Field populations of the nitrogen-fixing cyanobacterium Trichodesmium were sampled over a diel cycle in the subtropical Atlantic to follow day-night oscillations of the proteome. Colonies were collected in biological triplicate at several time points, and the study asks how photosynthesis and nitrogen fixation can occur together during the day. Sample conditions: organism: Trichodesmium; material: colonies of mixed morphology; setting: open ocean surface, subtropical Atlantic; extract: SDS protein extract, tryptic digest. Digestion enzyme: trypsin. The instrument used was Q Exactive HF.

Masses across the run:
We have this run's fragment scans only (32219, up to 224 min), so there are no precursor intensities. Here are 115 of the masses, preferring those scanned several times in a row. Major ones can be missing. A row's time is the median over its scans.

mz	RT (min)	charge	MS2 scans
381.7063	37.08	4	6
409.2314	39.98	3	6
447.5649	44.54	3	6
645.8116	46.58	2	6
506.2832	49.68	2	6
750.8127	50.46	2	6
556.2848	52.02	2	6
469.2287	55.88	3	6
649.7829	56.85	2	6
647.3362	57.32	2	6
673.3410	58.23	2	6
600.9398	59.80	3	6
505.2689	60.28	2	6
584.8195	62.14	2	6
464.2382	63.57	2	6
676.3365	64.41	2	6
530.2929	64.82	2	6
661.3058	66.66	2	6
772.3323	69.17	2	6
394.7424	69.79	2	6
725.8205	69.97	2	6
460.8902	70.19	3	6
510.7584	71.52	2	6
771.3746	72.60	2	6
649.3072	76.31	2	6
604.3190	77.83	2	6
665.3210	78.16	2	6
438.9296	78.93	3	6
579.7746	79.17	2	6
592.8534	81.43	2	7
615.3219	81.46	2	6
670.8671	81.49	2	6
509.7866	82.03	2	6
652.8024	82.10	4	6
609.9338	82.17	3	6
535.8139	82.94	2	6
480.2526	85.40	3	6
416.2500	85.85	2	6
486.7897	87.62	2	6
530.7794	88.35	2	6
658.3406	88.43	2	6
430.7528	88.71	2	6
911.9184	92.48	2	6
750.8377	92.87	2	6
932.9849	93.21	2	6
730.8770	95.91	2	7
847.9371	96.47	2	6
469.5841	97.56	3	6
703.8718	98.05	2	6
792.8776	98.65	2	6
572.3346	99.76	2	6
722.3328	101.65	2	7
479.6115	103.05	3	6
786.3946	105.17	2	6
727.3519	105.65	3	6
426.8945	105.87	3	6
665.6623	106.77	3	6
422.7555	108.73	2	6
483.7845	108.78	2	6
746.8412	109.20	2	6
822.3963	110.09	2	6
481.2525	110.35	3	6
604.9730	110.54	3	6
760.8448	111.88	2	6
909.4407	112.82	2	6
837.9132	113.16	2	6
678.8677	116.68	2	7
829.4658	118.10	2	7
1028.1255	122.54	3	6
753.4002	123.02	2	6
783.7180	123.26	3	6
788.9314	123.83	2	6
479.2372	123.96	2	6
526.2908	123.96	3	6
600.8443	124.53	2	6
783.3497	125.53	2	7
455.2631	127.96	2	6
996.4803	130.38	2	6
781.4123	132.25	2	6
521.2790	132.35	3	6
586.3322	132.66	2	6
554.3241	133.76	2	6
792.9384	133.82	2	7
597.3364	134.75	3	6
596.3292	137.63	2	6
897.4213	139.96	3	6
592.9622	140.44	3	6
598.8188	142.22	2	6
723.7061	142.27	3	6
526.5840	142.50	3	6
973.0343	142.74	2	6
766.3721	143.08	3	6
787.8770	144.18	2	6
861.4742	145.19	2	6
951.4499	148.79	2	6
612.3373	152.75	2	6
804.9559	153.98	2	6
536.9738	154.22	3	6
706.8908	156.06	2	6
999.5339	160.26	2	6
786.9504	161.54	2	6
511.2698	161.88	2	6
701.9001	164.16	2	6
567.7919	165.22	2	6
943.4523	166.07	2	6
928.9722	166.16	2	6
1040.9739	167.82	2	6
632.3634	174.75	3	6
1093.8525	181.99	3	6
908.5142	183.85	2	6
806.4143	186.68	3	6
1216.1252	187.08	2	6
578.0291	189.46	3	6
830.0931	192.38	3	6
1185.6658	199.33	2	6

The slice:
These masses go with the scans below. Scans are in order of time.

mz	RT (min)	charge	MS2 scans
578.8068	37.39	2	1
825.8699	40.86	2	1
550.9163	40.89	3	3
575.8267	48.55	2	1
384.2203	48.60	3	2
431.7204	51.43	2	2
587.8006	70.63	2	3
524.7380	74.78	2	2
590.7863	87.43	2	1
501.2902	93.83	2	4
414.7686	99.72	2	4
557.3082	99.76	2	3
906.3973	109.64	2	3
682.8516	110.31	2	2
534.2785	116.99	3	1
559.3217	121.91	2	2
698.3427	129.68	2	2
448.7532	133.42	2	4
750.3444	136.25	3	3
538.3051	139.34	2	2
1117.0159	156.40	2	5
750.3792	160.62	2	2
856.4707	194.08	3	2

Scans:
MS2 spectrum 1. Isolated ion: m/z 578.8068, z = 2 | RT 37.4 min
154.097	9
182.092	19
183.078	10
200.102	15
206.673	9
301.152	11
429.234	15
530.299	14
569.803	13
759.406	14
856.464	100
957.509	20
Explained peaks: 530.299 [y4], 759.406 [y6 +TQ], 856.464 [y7 +P], 957.509 [y8 +T], 200.102 [b2 +QA], 301.152 [b3 +T], 182.092 [b2-H2O], 183.078 [b2-NH3], 569.803 [prec-H2O++]
Best hit: QATPTQNQLR (0.90)

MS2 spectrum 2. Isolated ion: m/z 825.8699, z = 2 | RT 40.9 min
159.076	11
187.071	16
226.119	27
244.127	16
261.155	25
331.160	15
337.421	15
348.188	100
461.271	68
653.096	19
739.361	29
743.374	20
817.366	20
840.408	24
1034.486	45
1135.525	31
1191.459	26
Explained peaks: 261.155 [y2 +NK], 348.188 [y3 +S], 461.271 [y4 +I], 739.361 [y6 +YD], 840.408 [y7 +T], 1034.486 [y9 +GH], 1135.525 [y10 +T], 187.071 [b2 +GE], 244.127 [y2-NH3], 331.160 [y3-NH3], 159.076 [a2]
Best hit: GESGGQTGHTYDISNK (0.99)

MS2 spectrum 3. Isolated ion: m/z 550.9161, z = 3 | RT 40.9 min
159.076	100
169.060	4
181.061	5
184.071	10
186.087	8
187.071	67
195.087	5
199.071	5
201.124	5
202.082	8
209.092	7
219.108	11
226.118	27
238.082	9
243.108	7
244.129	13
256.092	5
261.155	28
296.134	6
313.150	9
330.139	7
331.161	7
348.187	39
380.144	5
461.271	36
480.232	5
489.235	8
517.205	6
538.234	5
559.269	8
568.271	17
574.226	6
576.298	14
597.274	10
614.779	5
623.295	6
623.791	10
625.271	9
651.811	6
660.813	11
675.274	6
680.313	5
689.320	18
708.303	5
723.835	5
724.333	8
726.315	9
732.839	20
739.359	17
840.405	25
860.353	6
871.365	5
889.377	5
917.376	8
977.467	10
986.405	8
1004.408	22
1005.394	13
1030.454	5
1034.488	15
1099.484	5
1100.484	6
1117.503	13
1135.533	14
The same neutral mass as scan 2, in a different charge state and at about the same time. The peaks in common include that scan's b2, y2, y3, y4, y6, y7, y9 and y10.
Explained peaks: 261.155 [y2 +NK], 348.187 [y3 +S], 461.271 [y4 +I], 576.298 [y5 +D], 739.359 [y6 +Y], 840.405 [y7 +T], 977.467 [y8 +H], 489.235 [y8++], 1034.488 [y9 +G], 1135.533 [y10 +T], 568.271 [y10++], 660.813 [y12++ +GQ], 689.320 [y13++ +G], 732.839 [y14++ +S], 187.071 [b2 +GE], 244.129 [y2-NH3], 331.161 [y3-NH3], 559.269 [y5-NH3], 480.232 [y8-H2O++], 623.295 [y11-H2O++], 623.791 [y11-NH3++], 651.811 [y12-H2O++], 680.313 [y13-H2O++], 723.835 [y14-H2O++], 169.060 [b2-H2O], 256.092 [b3-H2O], 159.076 [a2], 184.071 [SN-H2O internal], 186.087 [GQ internal], 195.087 [GH internal], 201.124 [IS internal], 202.082 [SN internal], 243.108 [GGQ internal], 296.134 [TGH internal], 330.139 [SGGQ internal], 380.144 [TYD internal], 517.205 [HTYD internal], 724.333 [y14-H2O++ iso1]
Best hit: GESGGQTGHTYDISNK (0.99)

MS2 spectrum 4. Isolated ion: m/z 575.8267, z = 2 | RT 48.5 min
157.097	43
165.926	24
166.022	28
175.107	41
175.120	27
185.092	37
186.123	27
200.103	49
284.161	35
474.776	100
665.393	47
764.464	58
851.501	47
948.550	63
Explained peaks: 665.393 [y6], 764.464 [y7 +V], 851.501 [y8 +S], 948.550 [y9 +P], 474.776 [y9++], 185.092 [b2-H2O], 175.107 [a2], 186.123 [GK internal], 284.161 [PSV internal]
Best hit: TTPSVVAYGKK (0.90)

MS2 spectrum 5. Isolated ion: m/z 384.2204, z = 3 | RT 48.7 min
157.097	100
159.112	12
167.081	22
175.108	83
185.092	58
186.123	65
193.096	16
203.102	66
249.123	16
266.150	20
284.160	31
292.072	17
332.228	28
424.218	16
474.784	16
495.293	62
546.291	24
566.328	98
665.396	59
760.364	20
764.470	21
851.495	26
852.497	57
Same neutral mass as scan 4, at another charge and at about the same time. The peaks in common include scan 4's y6, y7, y8 and y9++.
Explained peaks: 332.228 [y3 +GKK], 495.293 [y4 +Y], 566.328 [y5 +A], 665.396 [y6 +V], 764.470 [y7 +V], 851.495 [y8 +S], 474.784 [y9++ +P], 203.102 [b2 +TT], 185.092 [b2-H2O], 175.108 [a2], 186.123 [GK internal], 266.150 [PSV-H2O internal], 284.160 [PSV internal]
Best hit: TTPSVVAYGKK (0.99)

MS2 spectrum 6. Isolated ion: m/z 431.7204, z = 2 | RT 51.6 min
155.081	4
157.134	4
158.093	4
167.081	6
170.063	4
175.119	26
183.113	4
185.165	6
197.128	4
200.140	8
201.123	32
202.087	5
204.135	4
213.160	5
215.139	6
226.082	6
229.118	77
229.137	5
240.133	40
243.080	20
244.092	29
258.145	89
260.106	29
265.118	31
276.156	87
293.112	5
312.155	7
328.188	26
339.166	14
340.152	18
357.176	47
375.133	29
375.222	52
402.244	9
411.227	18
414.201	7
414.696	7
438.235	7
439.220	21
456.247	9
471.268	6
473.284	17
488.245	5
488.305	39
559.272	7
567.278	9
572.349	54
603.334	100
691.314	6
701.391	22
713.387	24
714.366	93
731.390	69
Explained peaks: nothing assigned
Best hit: unassigned

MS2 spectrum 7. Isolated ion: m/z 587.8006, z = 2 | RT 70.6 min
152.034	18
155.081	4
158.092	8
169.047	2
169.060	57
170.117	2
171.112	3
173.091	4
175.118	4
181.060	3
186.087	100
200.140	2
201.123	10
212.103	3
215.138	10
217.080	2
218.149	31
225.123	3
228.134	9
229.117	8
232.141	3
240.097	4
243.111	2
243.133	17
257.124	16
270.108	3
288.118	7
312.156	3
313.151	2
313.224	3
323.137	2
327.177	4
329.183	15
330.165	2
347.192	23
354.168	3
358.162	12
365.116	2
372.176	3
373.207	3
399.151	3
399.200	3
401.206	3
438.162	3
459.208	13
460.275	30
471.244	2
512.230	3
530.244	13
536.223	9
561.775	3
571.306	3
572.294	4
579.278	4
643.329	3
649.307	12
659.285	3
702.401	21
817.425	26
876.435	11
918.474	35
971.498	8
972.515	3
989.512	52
Explained peaks: 218.149 [y2 +AK], 347.192 [y3 +E], 460.275 [y4 +I], 702.401 [y6 +IE], 817.425 [y7 +D], 918.474 [y8 +T], 989.512 [y9 +A], 186.087 [b2 +GQ], 257.124 [b3 +A], 200.140 [y2-H2O], 201.123 [y2-NH3], 329.183 [y3-H2O], 330.165 [y3-NH3], 571.306 [y5-H2O], 572.294 [y5-NH3], 971.498 [y9-H2O], 169.060 [b2-NH3], 240.097 [b3-NH3], 158.092 [a2], 155.081 [AT-H2O internal], 173.091 [AT internal], 215.138 [IE-CO internal], 217.080 [TD internal], 225.123 [IE-H2O internal], 229.117 [DI internal], 243.133 [IE internal], 270.108 [ATD-H2O internal], 288.118 [ATD internal], 354.168 [EIE-H2O internal], 358.162 [DIE internal], 372.176 [EIE internal], 459.208 [TDIE internal], 471.244 [DIEI internal]
Best hit: GQATDIEIEAK (0.99)

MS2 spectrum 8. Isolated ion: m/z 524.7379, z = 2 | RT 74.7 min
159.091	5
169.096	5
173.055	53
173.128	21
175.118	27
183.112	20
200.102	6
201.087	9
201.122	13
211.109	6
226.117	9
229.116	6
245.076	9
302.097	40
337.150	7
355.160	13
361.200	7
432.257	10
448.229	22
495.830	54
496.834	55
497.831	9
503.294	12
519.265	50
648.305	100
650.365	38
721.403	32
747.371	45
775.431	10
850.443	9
Explained peaks: 175.118 [y1 +R], 361.200 [y2 +W], 448.229 [y3 +S], 519.265 [y4 +A], 648.305 [y5 +E], 747.371 [y6 +V], 173.055 [b2 +GD], 302.097 [b3 +E], 201.087 [EA internal], 201.122 [EV-CO internal], 211.109 [EV-H2O internal], 229.116 [EV internal], 245.076 [DE internal], 159.091 [immonium W]
Best hit: GDEVEASWR (0.99)

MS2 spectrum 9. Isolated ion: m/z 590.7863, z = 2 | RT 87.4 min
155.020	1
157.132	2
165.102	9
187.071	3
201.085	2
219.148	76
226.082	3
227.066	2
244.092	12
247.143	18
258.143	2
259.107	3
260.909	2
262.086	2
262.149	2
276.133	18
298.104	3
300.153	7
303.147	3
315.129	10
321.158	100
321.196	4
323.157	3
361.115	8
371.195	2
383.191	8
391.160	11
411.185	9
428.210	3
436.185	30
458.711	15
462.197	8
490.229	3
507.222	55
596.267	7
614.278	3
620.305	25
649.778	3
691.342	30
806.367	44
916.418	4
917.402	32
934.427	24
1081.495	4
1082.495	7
Explained peaks: 321.158 [y2 +C[Propionamide]K], 436.185 [y3 +D], 507.222 [y4 +A], 620.305 [y5 +L], 691.342 [y6 +A], 806.367 [y7 +D], 934.427 [y8 +Q], 1081.495 [y9 +F], 247.143 [b2 +VF], 490.229 [b4 +QD], 303.147 [y2-H2O], 916.418 [y8-H2O], 917.402 [y8-NH3], 458.711 [y8-H2O++], 219.148 [a2], 187.071 [DA internal], 244.092 [QD internal], 276.133 [FQ internal], 300.153 [DAL internal], 315.129 [QDA internal], 361.115 [ADC[Propionamide] internal], 391.160 [FQD internal], 428.210 [QDAL internal], 462.197 [FQDA internal]
Best hit: VFQDALADC[Propionamide]K (0.75)

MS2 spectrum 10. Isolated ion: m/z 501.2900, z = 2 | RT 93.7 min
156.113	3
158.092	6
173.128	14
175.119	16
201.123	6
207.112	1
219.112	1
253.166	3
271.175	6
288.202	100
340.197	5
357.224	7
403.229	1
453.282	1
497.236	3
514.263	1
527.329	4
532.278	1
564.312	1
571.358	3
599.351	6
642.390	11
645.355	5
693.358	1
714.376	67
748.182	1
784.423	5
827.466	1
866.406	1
Explained peaks: 175.119 [y1 +R], 288.202 [y2 +L], 403.229 [y3 +D], 645.355 [y5 +LE], 201.123 [b2 +SL], 357.224 [b3 +R], 599.351 [b5 +LE], 714.376 [b6 +D], 827.466 [b7 +L], 158.092 [y1-NH3], 271.175 [y2-NH3], 514.263 [y4-H2O], 784.423 [y6-NH3], 340.197 [b3-NH3], 453.282 [b4-NH3], 173.128 [a2], 571.358 [a5]
Best hit: SLRLEDLR (0.85)

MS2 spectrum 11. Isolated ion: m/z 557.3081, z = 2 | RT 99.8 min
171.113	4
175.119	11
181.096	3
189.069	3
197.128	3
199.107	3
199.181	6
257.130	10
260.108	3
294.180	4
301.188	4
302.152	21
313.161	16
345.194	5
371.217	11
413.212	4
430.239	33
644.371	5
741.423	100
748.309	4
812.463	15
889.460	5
Explained peaks: 175.119 [y1 +R], 430.239 [y4 +PSA], 644.371 [y6 +TI], 741.423 [y7 +P], 371.217 [y7++], 812.463 [y8 +A], 171.113 [b2 +LG], 302.152 [b3 +M], 413.212 [y4-NH3], 181.096 [PT-H2O internal], 189.069 [GM internal], 199.107 [PT internal], 260.108 [GMA internal]
Best hit: LGMAPTIPSAR (0.99)

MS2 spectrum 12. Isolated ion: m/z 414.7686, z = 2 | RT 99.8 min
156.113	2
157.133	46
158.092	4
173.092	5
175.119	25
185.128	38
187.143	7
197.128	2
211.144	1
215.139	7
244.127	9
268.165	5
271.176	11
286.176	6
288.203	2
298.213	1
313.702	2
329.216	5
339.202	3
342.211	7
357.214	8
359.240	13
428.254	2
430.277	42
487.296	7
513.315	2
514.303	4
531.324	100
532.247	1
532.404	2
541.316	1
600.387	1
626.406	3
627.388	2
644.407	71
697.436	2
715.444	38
Explained peaks: 175.119 [y1 +R], 288.203 [y2 +I], 359.240 [y3 +A], 430.277 [y4 +A], 531.324 [y5 +T], 644.407 [y6 +I], 715.444 [y7 +A], 185.128 [b2 +LA], 298.213 [b3 +I], 158.092 [y1-NH3], 271.176 [y2-NH3], 342.211 [y3-NH3], 513.315 [y5-H2O], 514.303 [y5-NH3], 313.702 [y6-H2O++], 697.436 [y7-H2O], 157.133 [a2], 173.092 [TA internal], 187.143 [IT-CO internal], 197.128 [IT-H2O internal], 215.139 [IT internal], 244.127 [TAA internal], 268.165 [AIT-H2O internal], 286.176 [AIT internal], 357.214 [AITA internal]
Best hit: LAITAAIR (0.99)

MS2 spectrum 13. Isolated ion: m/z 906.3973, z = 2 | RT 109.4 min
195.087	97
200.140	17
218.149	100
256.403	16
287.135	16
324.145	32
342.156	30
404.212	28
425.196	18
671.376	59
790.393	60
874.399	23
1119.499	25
Explained peaks: 218.149 [y2 +AK], 404.212 [y4 +AD], 790.393 [y8], 195.087 [b2 +HG], 342.156 [b3 +F], 200.140 [y2-H2O], 1119.499 [y11-CH4SO], 324.145 [b3-H2O], 425.196 [b4-H2O], 874.399 [prec-CH4SO++]
Best hit: HGFTSVM[Oxidation]MDGSLEADAK (0.55); or HGFTSVMM[Oxidation]DGSLEADAK (0.30)
The peaks do not settle the modification site.

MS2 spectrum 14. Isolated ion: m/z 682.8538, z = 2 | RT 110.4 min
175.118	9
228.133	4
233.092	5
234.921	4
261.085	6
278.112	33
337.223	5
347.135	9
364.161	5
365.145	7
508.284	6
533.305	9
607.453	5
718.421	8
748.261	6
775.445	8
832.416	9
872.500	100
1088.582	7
Explained peaks: nothing assigned
Best hit: no reliable match

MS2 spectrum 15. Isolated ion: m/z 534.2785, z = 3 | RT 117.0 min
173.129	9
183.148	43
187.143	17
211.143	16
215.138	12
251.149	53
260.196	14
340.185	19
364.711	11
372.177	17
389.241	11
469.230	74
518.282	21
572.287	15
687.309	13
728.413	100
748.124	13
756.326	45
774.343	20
Explained peaks: 260.196 [y2 +IK], 389.241 [y3 +E], 518.282 [y4 +E], 728.413 [y6 +PI], 364.711 [y6++], 251.149 [b2 +HL], 572.287 [b5 +TGY], 687.309 [b6 +D], 774.343 [b7 +S], 756.326 [b7-H2O], 183.148 [PI-CO internal], 187.143 [LT-CO internal], 211.143 [PI internal], 215.138 [LT internal], 340.185 [PIE internal], 372.177 [IEE internal], 469.230 [PIEE internal]
Best hit: HLTGYDSVPIEEIK (0.99)

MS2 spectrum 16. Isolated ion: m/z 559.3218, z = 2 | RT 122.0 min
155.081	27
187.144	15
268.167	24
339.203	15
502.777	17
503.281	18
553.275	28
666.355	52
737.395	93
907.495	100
Explained peaks: 553.275 [y4], 666.355 [y5 +L], 737.395 [y6 +A], 907.495 [y8 +GI], 502.777 [y9++ +P], 268.167 [b3 +IPG], 155.081 [PG internal], 339.203 [PGIA internal], 503.281 [y9++ iso1]
Best hit: IPGIALSQYR (0.50); or IPGIAISQYR (0.50)
These differ only by I and L, which have the same mass.

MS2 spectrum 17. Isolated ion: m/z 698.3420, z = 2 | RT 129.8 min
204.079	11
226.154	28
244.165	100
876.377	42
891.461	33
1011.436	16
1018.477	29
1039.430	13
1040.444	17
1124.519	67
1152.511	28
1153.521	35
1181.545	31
Explained peaks: 244.165 [y2 +PK], 1018.477 [y8], 1181.545 [y9 +Y], 876.377 [b7], 1039.430 [b8 +Y], 1152.511 [b9 +I], 226.154 [y2-H2O], 1011.436 [a8], 1124.519 [a9], 1153.521 [b9 iso1]
Best hit: LTYYTPDYIPK plus a sodium ion in place of a proton (+21.982 Da), site not determined (0.90)

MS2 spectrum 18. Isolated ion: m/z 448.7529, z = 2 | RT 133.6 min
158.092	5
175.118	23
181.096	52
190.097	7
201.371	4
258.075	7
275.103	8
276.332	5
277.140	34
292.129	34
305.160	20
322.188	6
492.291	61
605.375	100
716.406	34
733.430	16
Explained peaks: 175.118 [y1 +R], 322.188 [y2 +F], 492.291 [y4 +GL], 605.375 [y5 +I], 733.430 [y6 +Q], 292.129 [b2 +YQ], 158.092 [y1-NH3], 305.160 [y2-NH3], 716.406 [y6-NH3], 275.103 [b2-NH3]
Best hit: YQIGLFR (0.99)

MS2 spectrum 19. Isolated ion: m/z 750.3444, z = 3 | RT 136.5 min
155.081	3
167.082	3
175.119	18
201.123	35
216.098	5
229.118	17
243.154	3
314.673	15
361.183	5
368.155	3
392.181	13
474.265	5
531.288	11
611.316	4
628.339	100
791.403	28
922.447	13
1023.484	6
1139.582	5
Explained peaks: 175.119 [y1 +R], 361.183 [y3 +AD], 474.265 [y4 +I], 531.288 [y5 +G], 628.339 [y6 +P], 314.673 [y6++], 791.403 [y7 +Y], 922.447 [y8 +M], 1023.484 [y9 +T], 229.118 [b2 +DL], 392.181 [b3 +Y], 611.316 [y6-NH3], 201.123 [a2], 155.081 [PG internal], 216.098 [NT internal]
Best hit: DLYANTVM[Oxidation]SGGTTMYPGIADR (0.98)

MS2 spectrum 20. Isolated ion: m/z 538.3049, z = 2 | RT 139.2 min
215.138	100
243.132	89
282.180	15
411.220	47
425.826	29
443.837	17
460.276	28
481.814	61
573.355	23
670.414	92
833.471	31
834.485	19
Explained peaks: 460.276 [y4], 573.355 [y5 +L], 670.414 [y6 +P], 833.471 [y7 +Y], 243.132 [b2 +LE], 215.138 [a2], 282.180 [PLA internal], 411.220 [PLAE internal]
Best hit: LEYPLAELK (0.99)

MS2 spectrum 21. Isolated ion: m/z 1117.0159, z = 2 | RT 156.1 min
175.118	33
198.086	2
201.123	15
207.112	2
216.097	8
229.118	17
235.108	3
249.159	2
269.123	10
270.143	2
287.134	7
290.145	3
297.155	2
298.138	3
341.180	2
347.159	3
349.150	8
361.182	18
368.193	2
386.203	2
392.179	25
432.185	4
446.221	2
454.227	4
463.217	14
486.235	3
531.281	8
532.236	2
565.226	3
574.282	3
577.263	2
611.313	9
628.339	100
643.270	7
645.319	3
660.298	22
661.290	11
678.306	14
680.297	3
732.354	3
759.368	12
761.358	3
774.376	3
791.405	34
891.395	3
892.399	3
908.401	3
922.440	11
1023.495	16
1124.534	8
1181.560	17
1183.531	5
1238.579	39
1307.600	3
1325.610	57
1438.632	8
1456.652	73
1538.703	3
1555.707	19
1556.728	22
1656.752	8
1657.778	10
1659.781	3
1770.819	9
Compared with scan 19, this peptide measures about 15.99 Da lighter. Shared peaks include that scan's b3, y1, y3, y5, y6, y7, y8 and y9.
Explained peaks: 175.118 [y1 +R], 290.145 [y2 +D], 361.182 [y3 +A], 531.281 [y5 +GI], 628.339 [y6 +P], 791.405 [y7 +Y], 922.440 [y8 +M], 1023.495 [y9 +T], 1124.534 [y10 +T], 1181.560 [y11 +G], 1238.579 [y12 +G], 1325.610 [y13 +S], 1456.652 [y14 +M], 1555.707 [y15 +V], 1656.752 [y16 +T], 1770.819 [y17 +N], 229.118 [b2 +DL], 392.179 [b3 +Y], 463.217 [b4 +A], 577.263 [b5 +N], 678.306 [b6 +T], 611.313 [y6-NH3], 774.376 [y7-NH3], 1307.600 [y13-H2O], 1438.632 [y14-H2O], 1538.703 [y15-NH3], 660.298 [b6-H2O], 759.368 [b7-H2O], 891.395 [b8-NH3], 201.123 [a2], 198.086 [NT-H2O internal], 207.112 [YA-CO internal], 216.097 [NT internal], 235.108 [YA internal], 269.123 [ANT-H2O internal], 287.134 [ANT internal], 349.150 [YAN internal], 386.203 [ANTV internal], 454.227 [PGIAD internal]
Best hit: DLYANTVMSGGTTMYPGIADR (0.99)

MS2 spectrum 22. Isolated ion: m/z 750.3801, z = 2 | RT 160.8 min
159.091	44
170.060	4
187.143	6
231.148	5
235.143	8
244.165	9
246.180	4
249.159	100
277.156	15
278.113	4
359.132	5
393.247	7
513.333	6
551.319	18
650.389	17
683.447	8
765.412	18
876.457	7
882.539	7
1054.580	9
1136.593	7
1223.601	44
Explained peaks: 246.180 [y2 +VK], 393.247 [y3 +F], 551.319 [y5 +GT], 650.389 [y6 +V], 765.412 [y7 +D], 1136.593 [y10 +GWQ], 1223.601 [y11 +S], 277.156 [b2 +YI], 876.457 [y8-NH3], 249.159 [a2], 159.091 [immonium W]
Best hit: YISGWQDVGTFVK (0.99)

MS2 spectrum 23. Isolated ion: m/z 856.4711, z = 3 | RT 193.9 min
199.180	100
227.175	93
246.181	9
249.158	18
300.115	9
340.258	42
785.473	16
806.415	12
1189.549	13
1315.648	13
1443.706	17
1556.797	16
Explained peaks: nothing assigned
Best hit: unknown

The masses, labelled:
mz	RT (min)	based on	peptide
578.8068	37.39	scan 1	QATPTQNQLR
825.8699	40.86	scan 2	GESGGQTGHTYDISNK
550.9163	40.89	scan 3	GESGGQTGHTYDISNK
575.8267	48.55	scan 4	TTPSVVAYGKK
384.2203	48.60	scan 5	TTPSVVAYGKK
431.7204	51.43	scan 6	unassigned
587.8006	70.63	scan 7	GQATDIEIEAK
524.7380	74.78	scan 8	GDEVEASWR
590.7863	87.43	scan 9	VFQDALADC[Propionamide]K (uncertain)
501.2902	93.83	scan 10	SLRLEDLR
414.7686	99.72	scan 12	LAITAAIR
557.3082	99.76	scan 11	LGMAPTIPSAR
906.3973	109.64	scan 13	HGFTSVM[Oxidation]MDGSLEADAK (site uncertain)
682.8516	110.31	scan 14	unassigned
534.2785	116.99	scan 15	HLTGYDSVPIEEIK
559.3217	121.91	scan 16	IPGIALSQYR (I or L uncertain)
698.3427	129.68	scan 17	LTYYTPDYIPK + a sodium ion in place of a proton (+21.982 Da) (site open)
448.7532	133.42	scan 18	YQIGLFR
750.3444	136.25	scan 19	DLYANTVM[Oxidation]SGGTTMYPGIADR
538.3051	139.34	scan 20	LEYPLAELK
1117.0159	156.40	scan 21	DLYANTVMSGGTTMYPGIADR
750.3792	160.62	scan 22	YISGWQDVGTFVK
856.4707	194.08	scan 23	unassigned